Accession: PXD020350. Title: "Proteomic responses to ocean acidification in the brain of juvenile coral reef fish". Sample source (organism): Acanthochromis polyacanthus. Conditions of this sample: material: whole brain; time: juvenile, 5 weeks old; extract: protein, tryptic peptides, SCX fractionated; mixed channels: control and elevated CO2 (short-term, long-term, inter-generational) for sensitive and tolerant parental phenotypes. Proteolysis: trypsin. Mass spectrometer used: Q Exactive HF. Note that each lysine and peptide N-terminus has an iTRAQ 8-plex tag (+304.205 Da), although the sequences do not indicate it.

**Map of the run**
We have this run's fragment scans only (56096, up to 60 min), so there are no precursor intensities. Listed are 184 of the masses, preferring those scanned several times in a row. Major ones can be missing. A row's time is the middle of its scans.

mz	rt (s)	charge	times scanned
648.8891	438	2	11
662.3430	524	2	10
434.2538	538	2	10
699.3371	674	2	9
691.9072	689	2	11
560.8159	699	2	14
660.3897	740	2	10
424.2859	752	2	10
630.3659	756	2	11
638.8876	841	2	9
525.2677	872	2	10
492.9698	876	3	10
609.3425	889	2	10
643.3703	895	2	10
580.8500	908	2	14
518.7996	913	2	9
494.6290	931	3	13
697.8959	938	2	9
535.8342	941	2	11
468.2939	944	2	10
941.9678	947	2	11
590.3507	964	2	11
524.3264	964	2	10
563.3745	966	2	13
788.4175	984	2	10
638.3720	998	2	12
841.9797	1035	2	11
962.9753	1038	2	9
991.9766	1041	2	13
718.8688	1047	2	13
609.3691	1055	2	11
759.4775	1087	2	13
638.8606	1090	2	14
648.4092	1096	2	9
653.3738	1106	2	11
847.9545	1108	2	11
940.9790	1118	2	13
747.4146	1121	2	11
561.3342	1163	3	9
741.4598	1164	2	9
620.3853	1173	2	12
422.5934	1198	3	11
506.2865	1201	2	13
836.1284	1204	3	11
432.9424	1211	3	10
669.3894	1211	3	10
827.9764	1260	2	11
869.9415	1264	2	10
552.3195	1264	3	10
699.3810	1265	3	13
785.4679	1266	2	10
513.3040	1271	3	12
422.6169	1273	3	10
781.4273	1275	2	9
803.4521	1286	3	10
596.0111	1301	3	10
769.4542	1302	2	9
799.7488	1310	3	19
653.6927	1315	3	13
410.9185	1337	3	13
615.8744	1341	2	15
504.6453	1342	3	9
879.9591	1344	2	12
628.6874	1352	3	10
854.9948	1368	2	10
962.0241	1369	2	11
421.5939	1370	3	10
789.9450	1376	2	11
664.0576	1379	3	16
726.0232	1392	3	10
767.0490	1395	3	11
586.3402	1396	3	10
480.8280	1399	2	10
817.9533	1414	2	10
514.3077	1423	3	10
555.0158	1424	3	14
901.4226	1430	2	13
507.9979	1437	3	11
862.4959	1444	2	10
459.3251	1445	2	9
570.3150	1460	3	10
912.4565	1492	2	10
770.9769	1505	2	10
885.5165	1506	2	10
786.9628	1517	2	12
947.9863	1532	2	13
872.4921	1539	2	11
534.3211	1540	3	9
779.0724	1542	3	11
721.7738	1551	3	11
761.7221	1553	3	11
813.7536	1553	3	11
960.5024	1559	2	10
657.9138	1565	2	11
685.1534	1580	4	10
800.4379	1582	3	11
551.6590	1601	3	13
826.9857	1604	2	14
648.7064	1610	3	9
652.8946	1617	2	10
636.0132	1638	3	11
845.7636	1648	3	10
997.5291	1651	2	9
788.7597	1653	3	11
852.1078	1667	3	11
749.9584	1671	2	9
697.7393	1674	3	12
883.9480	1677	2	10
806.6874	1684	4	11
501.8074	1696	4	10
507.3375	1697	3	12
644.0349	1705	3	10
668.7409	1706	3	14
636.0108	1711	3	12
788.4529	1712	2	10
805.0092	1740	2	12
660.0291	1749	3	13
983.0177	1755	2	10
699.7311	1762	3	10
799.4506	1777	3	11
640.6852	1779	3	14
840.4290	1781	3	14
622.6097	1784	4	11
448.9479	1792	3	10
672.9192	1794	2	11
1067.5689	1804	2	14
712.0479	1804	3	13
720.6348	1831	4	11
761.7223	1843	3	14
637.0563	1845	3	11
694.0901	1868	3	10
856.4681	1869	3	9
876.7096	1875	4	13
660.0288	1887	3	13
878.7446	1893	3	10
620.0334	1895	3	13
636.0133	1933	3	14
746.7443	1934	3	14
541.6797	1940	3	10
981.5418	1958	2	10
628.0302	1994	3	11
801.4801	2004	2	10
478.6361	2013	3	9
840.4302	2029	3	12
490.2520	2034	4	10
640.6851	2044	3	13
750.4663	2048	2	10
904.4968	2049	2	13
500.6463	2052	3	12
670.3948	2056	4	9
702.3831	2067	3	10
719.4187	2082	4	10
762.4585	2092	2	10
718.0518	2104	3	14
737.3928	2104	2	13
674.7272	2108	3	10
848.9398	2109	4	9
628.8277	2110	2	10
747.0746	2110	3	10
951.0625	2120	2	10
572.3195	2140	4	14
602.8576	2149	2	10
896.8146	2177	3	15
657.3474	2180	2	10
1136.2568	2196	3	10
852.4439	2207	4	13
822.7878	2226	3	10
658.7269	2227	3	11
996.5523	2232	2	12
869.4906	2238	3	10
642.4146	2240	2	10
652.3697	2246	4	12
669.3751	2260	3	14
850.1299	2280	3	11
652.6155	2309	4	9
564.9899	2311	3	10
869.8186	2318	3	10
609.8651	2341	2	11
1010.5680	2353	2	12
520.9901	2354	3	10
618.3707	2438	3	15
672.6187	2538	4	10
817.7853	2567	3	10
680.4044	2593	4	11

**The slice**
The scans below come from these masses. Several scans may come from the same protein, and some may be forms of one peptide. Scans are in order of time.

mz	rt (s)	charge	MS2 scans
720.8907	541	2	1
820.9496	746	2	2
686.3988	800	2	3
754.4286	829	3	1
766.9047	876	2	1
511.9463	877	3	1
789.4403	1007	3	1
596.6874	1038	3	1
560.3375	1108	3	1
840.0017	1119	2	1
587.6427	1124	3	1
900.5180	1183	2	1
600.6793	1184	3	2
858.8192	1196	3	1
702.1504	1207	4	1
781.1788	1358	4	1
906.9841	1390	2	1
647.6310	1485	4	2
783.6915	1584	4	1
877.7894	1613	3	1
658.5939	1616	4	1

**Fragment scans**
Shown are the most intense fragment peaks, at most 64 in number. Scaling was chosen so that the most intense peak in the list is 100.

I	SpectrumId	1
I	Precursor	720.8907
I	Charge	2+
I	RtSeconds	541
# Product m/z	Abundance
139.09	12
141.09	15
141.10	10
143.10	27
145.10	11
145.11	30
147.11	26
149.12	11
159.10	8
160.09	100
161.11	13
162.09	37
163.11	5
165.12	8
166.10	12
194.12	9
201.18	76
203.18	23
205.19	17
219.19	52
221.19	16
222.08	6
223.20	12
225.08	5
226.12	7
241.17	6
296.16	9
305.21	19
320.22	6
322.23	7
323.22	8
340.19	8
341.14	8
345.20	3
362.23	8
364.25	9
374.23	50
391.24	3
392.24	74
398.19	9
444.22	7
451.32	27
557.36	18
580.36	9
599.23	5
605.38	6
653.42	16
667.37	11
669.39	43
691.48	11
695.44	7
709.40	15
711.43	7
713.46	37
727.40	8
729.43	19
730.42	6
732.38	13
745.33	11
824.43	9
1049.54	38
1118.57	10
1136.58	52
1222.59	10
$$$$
Peak identities:
m/z 451.32: y1 +K
m/z 580.36: y2 +E
m/z 709.40: y3 +E
m/z 824.43: y4 +D
m/z 1049.54: y6 +PQ
m/z 392.24: b1 +S
m/z 732.38: b4 +PQD
m/z 364.25: a1
m/z 305.21: cleaved tag
Peptide call: SPQDEEK (prob. 0.99)

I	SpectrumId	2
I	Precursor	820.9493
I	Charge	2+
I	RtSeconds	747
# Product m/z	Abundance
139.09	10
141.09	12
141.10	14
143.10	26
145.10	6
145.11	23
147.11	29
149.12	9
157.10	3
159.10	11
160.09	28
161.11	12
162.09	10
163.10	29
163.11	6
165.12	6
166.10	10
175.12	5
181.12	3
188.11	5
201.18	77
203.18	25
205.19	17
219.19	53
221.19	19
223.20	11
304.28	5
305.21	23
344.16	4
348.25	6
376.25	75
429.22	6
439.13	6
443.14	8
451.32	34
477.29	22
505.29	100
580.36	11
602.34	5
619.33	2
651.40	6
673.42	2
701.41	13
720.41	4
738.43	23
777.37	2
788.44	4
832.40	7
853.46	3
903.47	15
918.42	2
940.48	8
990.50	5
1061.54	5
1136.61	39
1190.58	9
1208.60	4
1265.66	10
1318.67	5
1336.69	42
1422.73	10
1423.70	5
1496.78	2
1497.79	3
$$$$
Peak identities:
m/z 451.32: y1 +K
m/z 580.36: y2 +E
m/z 651.40: y3 +A
m/z 738.43: y4 +S
m/z 853.46: y5 +D
m/z 940.48: y6 +S
m/z 1136.61: y8 +PV
m/z 1265.66: y9 +E
m/z 376.25: b1 +A
m/z 505.29: b2 +E
m/z 602.34: b3 +P
m/z 701.41: b4 +V
m/z 788.44: b5 +S
m/z 903.47: b6 +D
m/z 990.50: b7 +S
m/z 1061.54: b8 +A
m/z 1190.58: b9 +E
m/z 720.41: y4-H2O
m/z 348.25: a1
m/z 477.29: a2
m/z 673.42: a4
m/z 305.21: cleaved tag
Peptide call: AEPVSDSAEK (prob. 0.99)

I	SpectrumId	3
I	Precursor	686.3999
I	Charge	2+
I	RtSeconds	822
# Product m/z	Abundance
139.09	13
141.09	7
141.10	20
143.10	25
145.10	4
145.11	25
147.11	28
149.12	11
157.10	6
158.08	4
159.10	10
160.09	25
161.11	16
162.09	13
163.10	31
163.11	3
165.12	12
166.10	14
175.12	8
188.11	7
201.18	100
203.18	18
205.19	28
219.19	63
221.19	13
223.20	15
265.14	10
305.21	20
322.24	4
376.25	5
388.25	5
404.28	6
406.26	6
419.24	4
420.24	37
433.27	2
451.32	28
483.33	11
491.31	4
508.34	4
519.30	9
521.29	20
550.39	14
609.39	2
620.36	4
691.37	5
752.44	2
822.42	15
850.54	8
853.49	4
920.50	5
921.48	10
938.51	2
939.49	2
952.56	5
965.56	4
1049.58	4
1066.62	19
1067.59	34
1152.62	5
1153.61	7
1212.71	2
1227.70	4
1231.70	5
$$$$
Peak identities:
m/z 451.32: y1 +K
m/z 550.39: y2 +V
m/z 752.44: y4 +SD
m/z 853.49: y5 +T
m/z 952.56: y6 +V
m/z 420.24: b1 +D
m/z 519.30: b2 +V
m/z 620.36: b3 +T
m/z 822.42: b5 +SD
m/z 921.48: b6 +V
m/z 491.31: a2
m/z 305.21: cleaved tag
Peptide call: DVTSDVK (prob. 0.99)

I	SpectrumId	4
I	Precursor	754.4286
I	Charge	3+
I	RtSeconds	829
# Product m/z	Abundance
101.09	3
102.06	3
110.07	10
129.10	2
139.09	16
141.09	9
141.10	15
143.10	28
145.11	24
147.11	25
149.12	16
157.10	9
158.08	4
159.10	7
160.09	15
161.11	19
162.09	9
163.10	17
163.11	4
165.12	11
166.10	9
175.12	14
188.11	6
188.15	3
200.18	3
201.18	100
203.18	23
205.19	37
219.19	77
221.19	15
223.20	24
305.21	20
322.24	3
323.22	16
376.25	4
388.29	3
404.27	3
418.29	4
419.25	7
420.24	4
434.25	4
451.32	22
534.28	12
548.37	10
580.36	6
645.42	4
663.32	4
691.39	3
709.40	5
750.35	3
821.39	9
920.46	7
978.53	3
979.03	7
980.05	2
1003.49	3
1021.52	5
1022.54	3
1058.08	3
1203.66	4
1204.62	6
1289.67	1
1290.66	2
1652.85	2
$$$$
Peak identities:
m/z 451.32: y1 +K
m/z 580.36: y2 +E
m/z 709.40: y3 +E
m/z 419.25: b1 +N
m/z 534.28: b2 +D
m/z 663.32: b3 +E
m/z 750.35: b4 +S
m/z 821.39: b5 +A
m/z 920.46: b6 +V
m/z 691.39: y3-H2O
m/z 1003.49: b7-H2O
m/z 102.06: E immonium
m/z 305.21: cleaved tag
Peptide call: NDESAVTVKEEK (prob. 0.90)

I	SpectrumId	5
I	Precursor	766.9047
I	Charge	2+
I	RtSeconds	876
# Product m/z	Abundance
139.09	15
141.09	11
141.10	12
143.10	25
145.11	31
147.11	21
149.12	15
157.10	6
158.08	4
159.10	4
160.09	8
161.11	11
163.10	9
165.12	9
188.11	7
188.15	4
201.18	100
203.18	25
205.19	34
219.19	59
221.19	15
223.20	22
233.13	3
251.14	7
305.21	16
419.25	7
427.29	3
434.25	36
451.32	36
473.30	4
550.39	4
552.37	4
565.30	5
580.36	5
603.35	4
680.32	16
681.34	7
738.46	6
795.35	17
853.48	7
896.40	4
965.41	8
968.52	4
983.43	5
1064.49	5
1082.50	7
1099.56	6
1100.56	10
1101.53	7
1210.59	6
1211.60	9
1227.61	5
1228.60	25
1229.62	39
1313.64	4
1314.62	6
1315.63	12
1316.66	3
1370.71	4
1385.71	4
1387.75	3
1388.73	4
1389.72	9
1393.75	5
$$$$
Peak identities:
m/z 451.32: y1 +K
m/z 550.39: y2 +V
m/z 738.46: y4 +TS
m/z 853.48: y5 +D
m/z 968.52: y6 +D
m/z 1099.56: y7 +M
m/z 434.25: b1 +E
m/z 565.30: b2 +M
m/z 680.32: b3 +D
m/z 795.35: b4 +D
m/z 896.40: b5 +T
m/z 983.43: b6 +S
m/z 1082.50: b7 +V
m/z 965.41: b6-H2O
m/z 1064.49: b7-H2O
Peptide call: EMDDTSVK (prob. 0.99)

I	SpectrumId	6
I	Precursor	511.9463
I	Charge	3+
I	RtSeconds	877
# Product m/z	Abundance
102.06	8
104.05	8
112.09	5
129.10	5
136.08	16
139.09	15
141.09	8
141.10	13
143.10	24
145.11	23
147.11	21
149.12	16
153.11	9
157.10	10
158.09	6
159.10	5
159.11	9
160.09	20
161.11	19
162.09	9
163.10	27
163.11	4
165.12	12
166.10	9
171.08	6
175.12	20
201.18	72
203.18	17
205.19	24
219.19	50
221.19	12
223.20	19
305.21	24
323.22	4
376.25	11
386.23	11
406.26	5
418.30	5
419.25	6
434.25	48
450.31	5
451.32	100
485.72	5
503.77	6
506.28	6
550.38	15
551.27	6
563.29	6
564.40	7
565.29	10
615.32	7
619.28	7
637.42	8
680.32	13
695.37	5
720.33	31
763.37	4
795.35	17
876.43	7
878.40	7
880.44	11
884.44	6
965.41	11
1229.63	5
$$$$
Peak identities:
m/z 451.32: y1 +K
m/z 550.38: y2 +V
m/z 637.42: y3 +S
m/z 434.25: b1 +E
m/z 565.29: b2 +M
m/z 680.32: b3 +D
m/z 795.35: b4 +D
m/z 965.41: b6-H2O
m/z 406.26: a1
m/z 102.06: E immonium
m/z 104.05: M immonium
m/z 305.21: cleaved tag
Peptide call: EMDDTSVK at M+1 (prob. 0.90)

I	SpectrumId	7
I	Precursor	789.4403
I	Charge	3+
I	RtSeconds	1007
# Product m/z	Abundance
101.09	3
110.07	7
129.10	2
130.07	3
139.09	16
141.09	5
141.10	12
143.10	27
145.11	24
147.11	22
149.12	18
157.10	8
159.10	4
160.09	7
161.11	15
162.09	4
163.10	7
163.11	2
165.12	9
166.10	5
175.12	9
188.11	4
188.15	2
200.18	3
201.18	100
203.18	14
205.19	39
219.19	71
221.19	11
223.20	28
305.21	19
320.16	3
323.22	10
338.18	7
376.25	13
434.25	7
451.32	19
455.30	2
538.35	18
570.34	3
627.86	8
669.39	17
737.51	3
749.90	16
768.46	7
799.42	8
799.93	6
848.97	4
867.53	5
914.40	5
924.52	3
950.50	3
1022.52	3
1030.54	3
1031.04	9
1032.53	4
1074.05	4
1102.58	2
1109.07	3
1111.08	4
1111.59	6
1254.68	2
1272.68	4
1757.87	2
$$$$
Peak identities:
m/z 451.32: y1 +K
m/z 538.35: y2 +S
m/z 669.39: y3 +M
m/z 768.46: y4 +V
m/z 867.53: y5 +V
m/z 1111.59: y7 +ED
m/z 376.25: b1 +A
m/z 455.30: b3^2+ +TK
m/z 570.34: b5^2+ +TE
m/z 627.86: b6^2+ +D
m/z 749.90: b8^2+ +ED
m/z 799.42: b9^2+ +V
m/z 848.97: b10^2+ +V
m/z 305.21: cleaved tag
Peptide call: ATKTEDEDVVMSK at M+1 (prob. 0.99)

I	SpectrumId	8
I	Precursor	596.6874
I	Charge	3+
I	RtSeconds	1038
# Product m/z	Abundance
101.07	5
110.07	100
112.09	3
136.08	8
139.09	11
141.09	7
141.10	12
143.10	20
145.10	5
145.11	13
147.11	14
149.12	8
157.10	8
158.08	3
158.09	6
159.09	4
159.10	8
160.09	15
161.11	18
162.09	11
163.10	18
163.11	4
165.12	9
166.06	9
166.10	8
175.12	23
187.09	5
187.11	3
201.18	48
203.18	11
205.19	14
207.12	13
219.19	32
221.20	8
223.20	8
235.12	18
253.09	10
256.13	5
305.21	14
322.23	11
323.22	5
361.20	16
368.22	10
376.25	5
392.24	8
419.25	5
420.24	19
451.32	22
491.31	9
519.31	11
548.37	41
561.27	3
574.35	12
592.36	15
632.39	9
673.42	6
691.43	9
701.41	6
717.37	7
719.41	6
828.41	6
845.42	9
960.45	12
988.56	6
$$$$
Peak identities:
m/z 451.32: y1 +K
m/z 548.37: y2 +P
m/z 420.24: b1 +D
m/z 519.31: b2 +V
m/z 632.39: b3 +I
m/z 719.41: b4 +S
m/z 701.41: b4-H2O
m/z 988.56: b7-H2O
m/z 392.24: a1
m/z 491.31: a2
m/z 110.07: H immonium
m/z 305.21: cleaved tag
Peptide call: DVISVSTPHPK (prob. 0.99)
Further peaks fit a co-eluting peptide: SVTVHDQGVAEWR [z=3] - y1 175.12, y2 361.20, y4 561.27, b3 592.36, b4 691.43, y6 717.37, y7 845.42, y8 960.45

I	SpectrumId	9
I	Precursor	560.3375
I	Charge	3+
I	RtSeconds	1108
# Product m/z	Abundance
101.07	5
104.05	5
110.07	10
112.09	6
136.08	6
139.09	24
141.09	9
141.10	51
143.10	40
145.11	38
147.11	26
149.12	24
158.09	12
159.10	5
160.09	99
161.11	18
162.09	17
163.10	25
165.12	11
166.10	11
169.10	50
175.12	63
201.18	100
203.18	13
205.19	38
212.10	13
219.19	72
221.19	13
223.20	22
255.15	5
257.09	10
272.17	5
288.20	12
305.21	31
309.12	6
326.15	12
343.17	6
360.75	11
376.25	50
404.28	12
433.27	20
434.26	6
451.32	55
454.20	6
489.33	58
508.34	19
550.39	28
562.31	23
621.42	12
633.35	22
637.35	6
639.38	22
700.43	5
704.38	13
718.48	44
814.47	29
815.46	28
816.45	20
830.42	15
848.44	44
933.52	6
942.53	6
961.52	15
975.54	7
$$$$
Peak identities:
m/z 451.32: y1 +K
m/z 550.39: y2 +V
m/z 621.42: y3 +A
m/z 718.48: y4 +P
m/z 433.27: b1 +Q
m/z 562.31: b2 +E
m/z 633.35: b3 +A
m/z 704.38: b4 +A
m/z 848.44: b6 +SG
m/z 961.52: b7 +I
m/z 830.42: b6-H2O
m/z 101.07: Q immonium
m/z 305.21: cleaved tag
Peptide call: QEAASGIPAVK (prob. 0.99)
Further peaks fit a co-eluting peptide: AIPNNQVMGK [z=3] - b2 489.33, y2 508.34, y3 639.38, b4 700.43, b5 814.47, b6 942.53

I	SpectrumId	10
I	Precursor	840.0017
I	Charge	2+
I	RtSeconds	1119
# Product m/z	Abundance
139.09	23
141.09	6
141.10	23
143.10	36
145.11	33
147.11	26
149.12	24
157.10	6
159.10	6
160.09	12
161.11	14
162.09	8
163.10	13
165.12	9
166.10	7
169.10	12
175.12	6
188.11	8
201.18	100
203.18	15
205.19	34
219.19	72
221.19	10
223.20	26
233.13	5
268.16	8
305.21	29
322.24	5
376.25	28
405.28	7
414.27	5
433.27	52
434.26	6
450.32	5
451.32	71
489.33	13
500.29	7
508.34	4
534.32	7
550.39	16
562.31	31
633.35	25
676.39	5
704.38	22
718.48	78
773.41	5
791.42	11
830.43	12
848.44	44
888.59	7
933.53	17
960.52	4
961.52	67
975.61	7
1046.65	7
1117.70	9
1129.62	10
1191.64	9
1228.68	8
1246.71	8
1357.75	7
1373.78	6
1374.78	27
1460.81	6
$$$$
Same neutral mass as scan 9, in a different charge state and at about the same time. Shared peaks include that scan's b2, b3, b4, b6, b7, y1, y2 and y4.
Peak identities:
m/z 451.32: y1 +K
m/z 550.39: y2 +V
m/z 718.48: y4 +PA
m/z 888.59: y6 +GI
m/z 975.61: y7 +S
m/z 1046.65: y8 +A
m/z 1117.70: y9 +A
m/z 1246.71: y10 +E
m/z 433.27: b1 +Q
m/z 562.31: b2 +E
m/z 633.35: b3 +A
m/z 704.38: b4 +A
m/z 791.42: b5 +S
m/z 848.44: b6 +G
m/z 961.52: b7 +I
m/z 1129.62: b9 +PA
m/z 1228.68: b10 +V
m/z 773.41: b5-H2O
m/z 830.43: b6-H2O
m/z 405.28: a1
m/z 534.32: a2
m/z 676.39: a4
m/z 933.53: a7
m/z 141.10: internal PA-CO
m/z 169.10: internal PA
m/z 268.16: internal GIP
m/z 305.21: cleaved tag
Peptide call: QEAASGIPAVK (prob. 0.99)

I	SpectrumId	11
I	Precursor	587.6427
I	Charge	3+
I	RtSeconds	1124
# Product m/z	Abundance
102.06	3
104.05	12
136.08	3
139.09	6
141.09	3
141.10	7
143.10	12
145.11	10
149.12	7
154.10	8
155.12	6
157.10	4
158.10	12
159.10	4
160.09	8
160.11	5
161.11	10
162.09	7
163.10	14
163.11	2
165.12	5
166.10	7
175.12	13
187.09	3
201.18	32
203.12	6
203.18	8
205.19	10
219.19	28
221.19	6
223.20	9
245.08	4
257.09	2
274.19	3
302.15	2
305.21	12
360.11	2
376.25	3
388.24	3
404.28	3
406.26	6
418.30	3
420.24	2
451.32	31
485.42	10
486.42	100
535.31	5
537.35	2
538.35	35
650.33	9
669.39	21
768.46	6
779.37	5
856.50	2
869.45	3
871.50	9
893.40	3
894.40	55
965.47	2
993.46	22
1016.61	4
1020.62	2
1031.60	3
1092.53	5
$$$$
Peak identities:
m/z 451.32: y1 +K
m/z 538.35: y2 +S
m/z 669.39: y3 +M
m/z 768.46: y4 +V
m/z 406.26: b1 +T
m/z 535.31: b2 +E
m/z 650.33: b3 +D
m/z 779.37: b4 +E
m/z 894.40: b5 +D
m/z 993.46: b6 +V
m/z 1092.53: b7 +V
m/z 965.47: a6
m/z 102.06: E immonium
m/z 104.05: M immonium
m/z 305.21: cleaved tag
Peptide call: TEDEDVVMSK (prob. 0.99)

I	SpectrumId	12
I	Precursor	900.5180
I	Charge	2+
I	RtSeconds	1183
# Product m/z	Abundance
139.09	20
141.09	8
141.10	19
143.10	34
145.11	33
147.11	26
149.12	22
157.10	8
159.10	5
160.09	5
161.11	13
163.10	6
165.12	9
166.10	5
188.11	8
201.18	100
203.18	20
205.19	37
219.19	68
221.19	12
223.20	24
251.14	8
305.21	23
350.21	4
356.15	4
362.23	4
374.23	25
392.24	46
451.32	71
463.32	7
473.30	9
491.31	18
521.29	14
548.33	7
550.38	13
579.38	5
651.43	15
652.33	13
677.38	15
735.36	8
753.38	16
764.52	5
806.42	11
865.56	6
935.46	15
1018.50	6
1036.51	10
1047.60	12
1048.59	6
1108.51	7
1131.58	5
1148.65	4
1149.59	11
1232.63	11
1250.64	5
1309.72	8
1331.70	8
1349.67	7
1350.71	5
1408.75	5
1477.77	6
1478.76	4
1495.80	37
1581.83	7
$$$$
Peak identities:
m/z 451.32: y1 +K
m/z 550.38: y2 +V
m/z 651.43: y3 +T
m/z 764.52: y4 +L
m/z 865.56: y5 +T
m/z 1309.72: y9
m/z 392.24: b1 +S
m/z 491.31: b2 +V
m/z 548.33: b3 +G
m/z 677.38: b4 +E
m/z 806.42: b5 +E
m/z 935.46: b6 +E
m/z 1036.51: b7 +T
m/z 1149.59: b8 +L
m/z 1250.64: b9 +T
m/z 473.30: b2-H2O
m/z 1018.50: b7-H2O
m/z 1131.58: b8-H2O
m/z 1232.63: b9-H2O
m/z 1331.70: b10-H2O
m/z 463.32: a2
m/z 305.21: cleaved tag
Peptide call: SVGEEETLTVK (prob. 0.90)
Further peaks fit a co-eluting peptide: SEMTPEELQK [z=2] - b2 521.29, y2 579.38, b3 652.33, b4 753.38, b7 1108.51, y7 1148.65

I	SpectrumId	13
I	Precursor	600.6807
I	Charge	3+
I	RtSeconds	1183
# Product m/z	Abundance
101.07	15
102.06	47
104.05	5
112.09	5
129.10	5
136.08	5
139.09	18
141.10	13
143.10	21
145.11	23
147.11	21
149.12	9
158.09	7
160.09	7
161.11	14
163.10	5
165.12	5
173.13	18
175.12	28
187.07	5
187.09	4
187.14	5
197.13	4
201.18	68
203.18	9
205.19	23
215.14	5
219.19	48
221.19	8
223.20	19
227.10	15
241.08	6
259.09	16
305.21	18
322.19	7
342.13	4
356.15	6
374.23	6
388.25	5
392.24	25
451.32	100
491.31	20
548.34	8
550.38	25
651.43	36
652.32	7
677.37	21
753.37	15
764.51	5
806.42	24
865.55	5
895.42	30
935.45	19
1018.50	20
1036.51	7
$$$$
Same neutral mass as scan 12, at another charge and at about the same time. Recurring here: scan 12's b5, b6, b7, y1, y2, y3, y4 and y5.
Peak identities:
m/z 451.32: y1 +K
m/z 550.38: y2 +V
m/z 651.43: y3 +T
m/z 764.51: y4 +L
m/z 865.55: y5 +T
m/z 392.24: b1 +S
m/z 491.31: b2 +V
m/z 548.34: b3 +G
m/z 677.37: b4 +E
m/z 806.42: b5 +E
m/z 935.45: b6 +E
m/z 1036.51: b7 +T
m/z 1018.50: b7-H2O
m/z 102.06: E immonium
m/z 305.21: cleaved tag
Peptide call: SVGEEETLTVK (prob. 0.99)

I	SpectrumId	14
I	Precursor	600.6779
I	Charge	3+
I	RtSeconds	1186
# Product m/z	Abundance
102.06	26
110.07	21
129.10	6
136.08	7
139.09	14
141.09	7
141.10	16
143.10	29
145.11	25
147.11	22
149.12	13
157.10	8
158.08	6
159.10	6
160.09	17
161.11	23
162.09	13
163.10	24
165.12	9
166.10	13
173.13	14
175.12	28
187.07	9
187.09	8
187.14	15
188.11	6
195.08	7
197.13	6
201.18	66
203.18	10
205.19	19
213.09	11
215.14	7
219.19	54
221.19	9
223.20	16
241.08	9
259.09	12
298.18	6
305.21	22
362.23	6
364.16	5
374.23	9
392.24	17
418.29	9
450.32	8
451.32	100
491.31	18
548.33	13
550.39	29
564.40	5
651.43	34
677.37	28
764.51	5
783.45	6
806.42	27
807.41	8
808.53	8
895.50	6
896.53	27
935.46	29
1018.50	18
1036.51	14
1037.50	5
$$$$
Same precursor as scan 13 and at about the same time. The peaks in common include that scan's b4, b5, b6, b7, y1, y2, y3 and y4.
Peak identities:
m/z 451.32: y1 +K
m/z 550.39: y2 +V
m/z 651.43: y3 +T
m/z 764.51: y4 +L
m/z 392.24: b1 +S
m/z 491.31: b2 +V
m/z 548.33: b3 +G
m/z 677.37: b4 +E
m/z 806.42: b5 +E
m/z 935.46: b6 +E
m/z 1036.51: b7 +T
m/z 1018.50: b7-H2O
m/z 102.06: E immonium
m/z 305.21: cleaved tag
Peptide call: SVGEEETLTVK (prob. 0.99)

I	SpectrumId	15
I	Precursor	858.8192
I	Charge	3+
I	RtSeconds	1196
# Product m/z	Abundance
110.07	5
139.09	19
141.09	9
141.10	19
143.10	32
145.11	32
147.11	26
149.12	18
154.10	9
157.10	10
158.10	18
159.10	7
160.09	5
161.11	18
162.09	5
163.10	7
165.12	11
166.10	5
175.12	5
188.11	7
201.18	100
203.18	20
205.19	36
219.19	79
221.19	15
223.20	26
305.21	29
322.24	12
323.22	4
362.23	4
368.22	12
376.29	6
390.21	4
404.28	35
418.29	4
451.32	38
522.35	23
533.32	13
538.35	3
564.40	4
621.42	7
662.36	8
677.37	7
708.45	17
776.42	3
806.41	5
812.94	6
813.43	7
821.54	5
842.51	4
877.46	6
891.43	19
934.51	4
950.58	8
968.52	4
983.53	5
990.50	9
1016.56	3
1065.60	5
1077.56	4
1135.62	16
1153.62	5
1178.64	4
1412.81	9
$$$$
Peak identities:
m/z 451.32: y1 +K
m/z 522.35: y2 +A
m/z 621.42: y3 +V
m/z 708.45: y4 +S
m/z 821.54: y5 +I
m/z 950.58: y6 +E
m/z 1065.60: y7 +D
m/z 842.51: y10^2+ +VSK
m/z 404.28: b1 +V
m/z 533.32: b2 +E
m/z 662.36: b3 +E
m/z 891.43: b5 +ND
m/z 990.50: b6 +V
m/z 812.94: b9^2+ +SKD
m/z 877.46: b10^2+ +E
m/z 1077.56: y14-NH3^2+
m/z 968.52: b12-H2O^2+
m/z 376.29: a1
m/z 677.37: internal KDE
m/z 305.21: cleaved tag
Peptide call: VEENDVSKDEISVAK (prob. 0.99)

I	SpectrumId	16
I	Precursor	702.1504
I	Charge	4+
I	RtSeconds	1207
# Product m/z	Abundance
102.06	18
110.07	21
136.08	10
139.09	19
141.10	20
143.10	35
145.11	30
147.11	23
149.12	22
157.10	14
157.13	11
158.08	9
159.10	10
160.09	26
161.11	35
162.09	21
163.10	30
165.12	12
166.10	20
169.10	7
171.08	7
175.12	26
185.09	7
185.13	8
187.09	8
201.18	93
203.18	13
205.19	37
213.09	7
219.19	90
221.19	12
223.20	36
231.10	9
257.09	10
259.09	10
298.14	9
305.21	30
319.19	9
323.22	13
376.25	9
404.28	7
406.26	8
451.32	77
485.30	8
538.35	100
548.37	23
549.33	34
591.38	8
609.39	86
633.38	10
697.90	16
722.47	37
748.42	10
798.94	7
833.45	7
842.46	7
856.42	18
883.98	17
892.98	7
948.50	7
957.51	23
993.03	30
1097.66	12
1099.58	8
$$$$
Peak identities:
m/z 451.32: y1 +K
m/z 538.35: y2 +S
m/z 609.39: y3 +A
m/z 722.47: y4 +L
m/z 406.26: b1 +T
m/z 485.30: b3^2+ +MK
m/z 1097.66: b4 +Q
m/z 549.33: b4^2+
m/z 633.38: b6^2+ +PA
m/z 697.90: b7^2+ +E
m/z 748.42: b8^2+ +T
m/z 798.94: b9^2+ +T
m/z 842.46: b10^2+ +S
m/z 892.98: b11^2+ +T
m/z 957.51: b12^2+ +E
m/z 993.03: b13^2+ +A
m/z 591.38: y3-H2O
m/z 833.45: b10-H2O^2+
m/z 883.98: b11-H2O^2+
m/z 948.50: b12-H2O^2+
m/z 298.14: internal PAE
m/z 102.06: E immonium
m/z 305.21: cleaved tag
Peptide call: TMKQPAETTSTEAVLASK (prob. 0.99)

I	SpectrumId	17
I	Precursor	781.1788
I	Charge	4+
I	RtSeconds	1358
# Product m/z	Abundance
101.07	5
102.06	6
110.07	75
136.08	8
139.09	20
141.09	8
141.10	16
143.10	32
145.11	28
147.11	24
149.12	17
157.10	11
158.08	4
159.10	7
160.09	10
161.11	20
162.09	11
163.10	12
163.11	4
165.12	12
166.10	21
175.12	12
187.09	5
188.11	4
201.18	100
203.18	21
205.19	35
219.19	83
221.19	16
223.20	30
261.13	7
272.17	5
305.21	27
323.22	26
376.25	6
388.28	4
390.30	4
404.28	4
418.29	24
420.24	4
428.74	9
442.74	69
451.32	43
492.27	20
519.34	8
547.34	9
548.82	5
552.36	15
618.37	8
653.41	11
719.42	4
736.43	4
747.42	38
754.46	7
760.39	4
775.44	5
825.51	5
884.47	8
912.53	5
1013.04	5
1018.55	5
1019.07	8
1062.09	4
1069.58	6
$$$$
Peak identities:
m/z 451.32: y1 +K
m/z 552.36: y2 +T
m/z 653.41: y3 +T
m/z 754.46: y4 +T
m/z 825.51: y5 +A
m/z 912.53: y6 +S
m/z 1013.04: y13^2+
m/z 1069.58: y14^2+ +I
m/z 418.29: b1 +L
m/z 547.34: b2 +E
m/z 618.37: b3 +A
m/z 747.42: b4 +E
m/z 884.47: b5 +H
m/z 442.74: b5^2+
m/z 492.27: b6^2+ +V
m/z 548.82: b7^2+ +I
m/z 390.30: a1
m/z 519.34: a2
m/z 102.06: E immonium
m/z 110.07: H immonium
m/z 305.21: cleaved tag
Peptide call: LEAEHVITSKDDDFSATTTK at M+1 (prob. 0.99)

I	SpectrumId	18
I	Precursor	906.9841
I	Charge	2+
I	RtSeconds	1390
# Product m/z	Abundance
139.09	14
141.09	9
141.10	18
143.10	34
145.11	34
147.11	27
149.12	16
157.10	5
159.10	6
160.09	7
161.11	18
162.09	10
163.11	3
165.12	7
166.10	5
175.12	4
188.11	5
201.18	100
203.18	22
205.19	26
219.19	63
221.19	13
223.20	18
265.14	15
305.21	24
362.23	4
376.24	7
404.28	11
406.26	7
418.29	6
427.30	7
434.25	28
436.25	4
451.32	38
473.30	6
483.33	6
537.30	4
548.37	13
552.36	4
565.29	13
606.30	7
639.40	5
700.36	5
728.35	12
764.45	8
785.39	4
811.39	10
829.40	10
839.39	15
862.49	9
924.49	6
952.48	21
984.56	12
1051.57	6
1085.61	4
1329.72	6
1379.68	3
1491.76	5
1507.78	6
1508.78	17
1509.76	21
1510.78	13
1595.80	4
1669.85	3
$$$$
Peak identities:
m/z 451.32: y1 +K
m/z 552.36: y2 +T
m/z 639.40: y3 +S
m/z 984.56: y6 +PTF
m/z 1085.61: y7 +T
m/z 434.25: b1 +E
m/z 565.29: b2 +M
m/z 728.35: b3 +Y
m/z 829.40: b4 +T
m/z 811.39: b4-H2O
m/z 406.26: a1
m/z 700.36: a3
m/z 305.21: cleaved tag
Peptide call: EMYTPTFSTK (prob. 0.99)

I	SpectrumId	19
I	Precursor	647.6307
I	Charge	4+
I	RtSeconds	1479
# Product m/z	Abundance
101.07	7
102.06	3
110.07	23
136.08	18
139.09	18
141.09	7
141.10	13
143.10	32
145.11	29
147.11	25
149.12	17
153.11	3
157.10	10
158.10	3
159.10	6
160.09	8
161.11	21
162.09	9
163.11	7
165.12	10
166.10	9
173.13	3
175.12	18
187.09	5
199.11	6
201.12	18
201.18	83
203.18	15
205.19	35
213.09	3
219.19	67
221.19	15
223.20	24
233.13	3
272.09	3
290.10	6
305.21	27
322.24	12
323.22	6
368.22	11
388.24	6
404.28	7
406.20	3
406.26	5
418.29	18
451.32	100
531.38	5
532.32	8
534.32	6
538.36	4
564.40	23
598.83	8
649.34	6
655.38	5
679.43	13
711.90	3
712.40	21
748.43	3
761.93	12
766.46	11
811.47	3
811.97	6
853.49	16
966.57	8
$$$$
Peak identities:
m/z 451.32: y1 +K
m/z 564.40: y2 +I
m/z 679.43: y3 +D
m/z 766.46: y4 +S
m/z 853.49: y5 +S
m/z 966.57: y6 +L
m/z 406.26: b1 +T
m/z 534.32: b2 +Q
m/z 649.34: b3 +D
m/z 598.83: b5^2+ +KD
m/z 655.38: b6^2+ +L
m/z 712.40: b7^2+ +N
m/z 761.93: b8^2+ +V
m/z 811.47: b9^2+ +V
m/z 532.32: b4-H2O^2+
m/z 272.09: internal SSD-H2O
m/z 290.10: internal SSD
m/z 101.07: Q immonium
m/z 305.21: cleaved tag
Peptide call: TQDKDLNVVLSSDIK (prob. 0.99)

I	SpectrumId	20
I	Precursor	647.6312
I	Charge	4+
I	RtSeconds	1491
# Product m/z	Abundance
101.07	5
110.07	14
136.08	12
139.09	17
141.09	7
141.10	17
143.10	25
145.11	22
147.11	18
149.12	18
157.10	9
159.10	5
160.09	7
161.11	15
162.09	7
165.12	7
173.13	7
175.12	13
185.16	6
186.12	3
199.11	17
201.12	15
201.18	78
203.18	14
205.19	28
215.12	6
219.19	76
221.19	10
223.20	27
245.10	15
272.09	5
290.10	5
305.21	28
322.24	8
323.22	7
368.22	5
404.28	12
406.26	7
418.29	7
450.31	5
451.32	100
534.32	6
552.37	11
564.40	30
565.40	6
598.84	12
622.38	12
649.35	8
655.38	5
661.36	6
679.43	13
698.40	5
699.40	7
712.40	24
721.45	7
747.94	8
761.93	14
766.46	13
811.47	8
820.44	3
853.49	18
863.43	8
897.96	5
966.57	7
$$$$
The same precursor as scan 19 and at about the same time. The peaks in common include that scan's b8^2+, b9^2+, y1, y2, y3, y4, y5 and y6.
Peak identities:
m/z 451.32: y1 +K
m/z 564.40: y2 +I
m/z 679.43: y3 +D
m/z 766.46: y4 +S
m/z 853.49: y5 +S
m/z 966.57: y6 +L
m/z 406.26: b1 +T
m/z 534.32: b2 +Q
m/z 649.35: b3 +D
m/z 598.84: b5^2+ +KD
m/z 655.38: b6^2+ +L
m/z 712.40: b7^2+ +N
m/z 761.93: b8^2+ +V
m/z 811.47: b9^2+ +V
m/z 272.09: internal SSD-H2O
m/z 290.10: internal SSD
m/z 101.07: Q immonium
m/z 305.21: cleaved tag
Peptide call: TQDKDLNVVLSSDIK (prob. 0.99)

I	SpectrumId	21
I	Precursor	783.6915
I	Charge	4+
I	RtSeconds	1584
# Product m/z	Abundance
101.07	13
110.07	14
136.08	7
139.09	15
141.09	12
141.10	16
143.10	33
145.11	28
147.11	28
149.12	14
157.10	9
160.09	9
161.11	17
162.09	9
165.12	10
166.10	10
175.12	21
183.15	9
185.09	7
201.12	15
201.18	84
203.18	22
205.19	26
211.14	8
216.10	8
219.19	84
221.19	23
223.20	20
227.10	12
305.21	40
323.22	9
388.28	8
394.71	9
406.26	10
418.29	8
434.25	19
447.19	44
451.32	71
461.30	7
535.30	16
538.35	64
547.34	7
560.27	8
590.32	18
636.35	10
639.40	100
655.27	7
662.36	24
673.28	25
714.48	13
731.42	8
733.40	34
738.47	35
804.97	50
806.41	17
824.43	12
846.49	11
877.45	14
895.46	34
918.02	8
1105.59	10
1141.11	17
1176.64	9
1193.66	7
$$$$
Peak identities:
m/z 451.32: y1 +K
m/z 538.35: y2 +S
m/z 639.40: y3 +T
m/z 738.47: y4 +V
m/z 406.26: b1 +T
m/z 535.30: b2 +E
m/z 636.35: b3 +T
m/z 824.43: b5 +TS
m/z 895.46: b6 +A
m/z 1105.59: b8 +PL
m/z 1176.64: b9 +A
m/z 804.97: b10^2+ +K
m/z 918.02: b12^2+ +PE
m/z 1141.11: b16^2+
m/z 806.41: b5-H2O
m/z 877.45: b6-H2O
m/z 447.19: internal PSFD
m/z 560.27: internal PSFDI
m/z 673.28: internal PEPSFD
m/z 714.48: internal PLAK
m/z 305.21: cleaved tag
Peptide call: TETTSAPLAKPEPSFDIVTSK (prob. 0.99)

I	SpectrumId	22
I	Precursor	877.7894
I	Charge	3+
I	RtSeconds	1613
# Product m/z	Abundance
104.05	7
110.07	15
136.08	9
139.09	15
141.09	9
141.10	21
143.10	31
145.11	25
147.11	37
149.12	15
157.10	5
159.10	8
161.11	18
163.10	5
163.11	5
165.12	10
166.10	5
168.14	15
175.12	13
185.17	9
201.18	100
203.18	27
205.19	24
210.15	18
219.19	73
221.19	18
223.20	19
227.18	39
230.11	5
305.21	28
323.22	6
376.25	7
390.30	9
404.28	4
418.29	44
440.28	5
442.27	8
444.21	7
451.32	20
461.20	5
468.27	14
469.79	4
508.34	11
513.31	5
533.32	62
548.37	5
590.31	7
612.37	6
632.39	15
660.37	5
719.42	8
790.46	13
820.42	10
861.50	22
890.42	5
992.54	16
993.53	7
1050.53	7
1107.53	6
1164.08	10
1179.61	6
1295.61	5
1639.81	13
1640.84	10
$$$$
Peak identities:
m/z 451.32: y1 +K
m/z 508.34: y2 +G
m/z 1179.61: y7
m/z 590.31: y7^2+
m/z 1639.81: y11
m/z 820.42: y11^2+
m/z 1107.53: y17^2+
m/z 418.29: b1 +I
m/z 533.32: b2 +D
m/z 632.39: b3 +V
m/z 719.42: b4 +S
m/z 790.46: b5 +A
m/z 861.50: b6 +A
m/z 992.54: b7 +M
m/z 390.30: a1
m/z 230.11: internal SAA
m/z 461.20: internal PFTD
m/z 104.05: M immonium
m/z 305.21: cleaved tag
Peptide call: IDVSAAMPFTDEQREEGK (prob. 0.99)

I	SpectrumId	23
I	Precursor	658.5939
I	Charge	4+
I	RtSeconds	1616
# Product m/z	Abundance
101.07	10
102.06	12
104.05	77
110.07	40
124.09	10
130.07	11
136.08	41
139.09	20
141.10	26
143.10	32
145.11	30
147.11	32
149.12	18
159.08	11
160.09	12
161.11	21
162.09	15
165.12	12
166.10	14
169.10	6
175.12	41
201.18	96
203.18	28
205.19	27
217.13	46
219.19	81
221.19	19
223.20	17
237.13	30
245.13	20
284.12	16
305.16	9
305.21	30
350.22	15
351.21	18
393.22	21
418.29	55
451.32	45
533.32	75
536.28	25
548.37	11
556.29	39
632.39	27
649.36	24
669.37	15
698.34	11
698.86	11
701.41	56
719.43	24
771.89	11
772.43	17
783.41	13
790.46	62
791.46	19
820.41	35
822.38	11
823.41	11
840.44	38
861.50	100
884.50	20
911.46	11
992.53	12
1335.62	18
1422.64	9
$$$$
The same neutral mass as scan 22, at another charge and at about the same time. Recurring here: scan 22's b2, b3, b4, b5, b6, b7, y1 and y11^2+.
Peak identities:
m/z 451.32: y1 +K
m/z 698.34: y9^2+
m/z 771.89: y10^2+ +F
m/z 820.41: y11^2+ +P
m/z 418.29: b1 +I
m/z 533.32: b2 +D
m/z 632.39: b3 +V
m/z 719.43: b4 +S
m/z 790.46: b5 +A
m/z 861.50: b6 +A
m/z 992.53: b7 +M
m/z 701.41: b4-H2O
m/z 101.07: Q immonium
m/z 102.06: E immonium
m/z 104.05: M immonium
m/z 305.21: cleaved tag
Peptide call: IDVSAAMPFTDEQREEGK (prob. 0.99)

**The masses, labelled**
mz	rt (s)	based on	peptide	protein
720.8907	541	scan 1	SPQDEEK	Microtubule-associated protein 1Ab (A0A3Q1EYE7)
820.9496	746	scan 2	AEPVSDSAEK	Microtubule-associated protein 1Ab (A0A3Q1EYE7)
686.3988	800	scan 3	DVTSDVK	Microtubule-associated protein 1Ab (A0A3Q1EYE7)
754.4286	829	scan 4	NDESAVTVKEEK	Microtubule-associated protein 1Ab (A0A3Q1EYE7)
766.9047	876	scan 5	EMDDTSVK	Microtubule-associated protein 1Ab (A0A3Q1EYE7)
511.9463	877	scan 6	EMDDTSVK at M+1	Microtubule-associated protein 1Ab (A0A3Q1EYE7)
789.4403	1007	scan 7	ATKTEDEDVVMSK at M+1	Microtubule-associated protein 1Ab (A0A3Q1EYE7)
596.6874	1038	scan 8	DVISVSTPHPK	Microtubule-associated protein 1Ab (A0A3Q1EYE7)
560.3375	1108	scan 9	QEAASGIPAVK	Microtubule-associated protein 1Ab (A0A3Q1EYE7)
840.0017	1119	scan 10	QEAASGIPAVK	Microtubule-associated protein 1Ab (A0A3Q1EYE7)
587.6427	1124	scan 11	TEDEDVVMSK	Microtubule-associated protein 1Ab (A0A3Q1EYE7)
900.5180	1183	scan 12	SVGEEETLTVK	Microtubule-associated protein 1Ab (A0A3Q1EYE7)
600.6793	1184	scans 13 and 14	SVGEEETLTVK	Microtubule-associated protein 1Ab (A0A3Q1EYE7)
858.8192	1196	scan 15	VEENDVSKDEISVAK	Microtubule-associated protein 1Ab (A0A3Q1EYE7)
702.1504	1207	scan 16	TMKQPAETTSTEAVLASK	Microtubule-associated protein 1Ab (A0A3Q1EYE7)
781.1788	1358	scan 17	LEAEHVITSKDDDFSATTTK at M+1	Microtubule-associated protein 1Ab (A0A3Q1EYE7)
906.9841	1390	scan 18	EMYTPTFSTK	Microtubule-associated protein 1Ab (A0A3Q1EYE7)
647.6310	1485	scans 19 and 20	TQDKDLNVVLSSDIK	Microtubule-associated protein 1Ab (A0A3Q1EYE7)
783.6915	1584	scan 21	TETTSAPLAKPEPSFDIVTSK	Microtubule-associated protein 1Ab (A0A3Q1EYE7)
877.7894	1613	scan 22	IDVSAAMPFTDEQREEGK	Microtubule-associated protein 1Ab (A0A3Q1EYE7)
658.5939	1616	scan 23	IDVSAAMPFTDEQREEGK	Microtubule-associated protein 1Ab (A0A3Q1EYE7)

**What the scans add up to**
- Scans 1, 2, 3, 4, 5, 6, 7, 8, 9, 10, 11, 12, 13, 14, 15, 16, 17, 18, 19, 20, 21, 22 and 23: 17 peptides of Microtubule-associated protein 1Ab (A0A3Q1EYE7). These scans cover residues 1422-1436, 1456-1462, 1486-1503, 1523-1534, 1551-1565, 1667-1686, 1718-1730, 1746-1756, 1781-1791, 1852-1858, 1899-1906, 2008-2017, 2228-2245, 2354-2374 and 2383-2403 of its 4070 residues.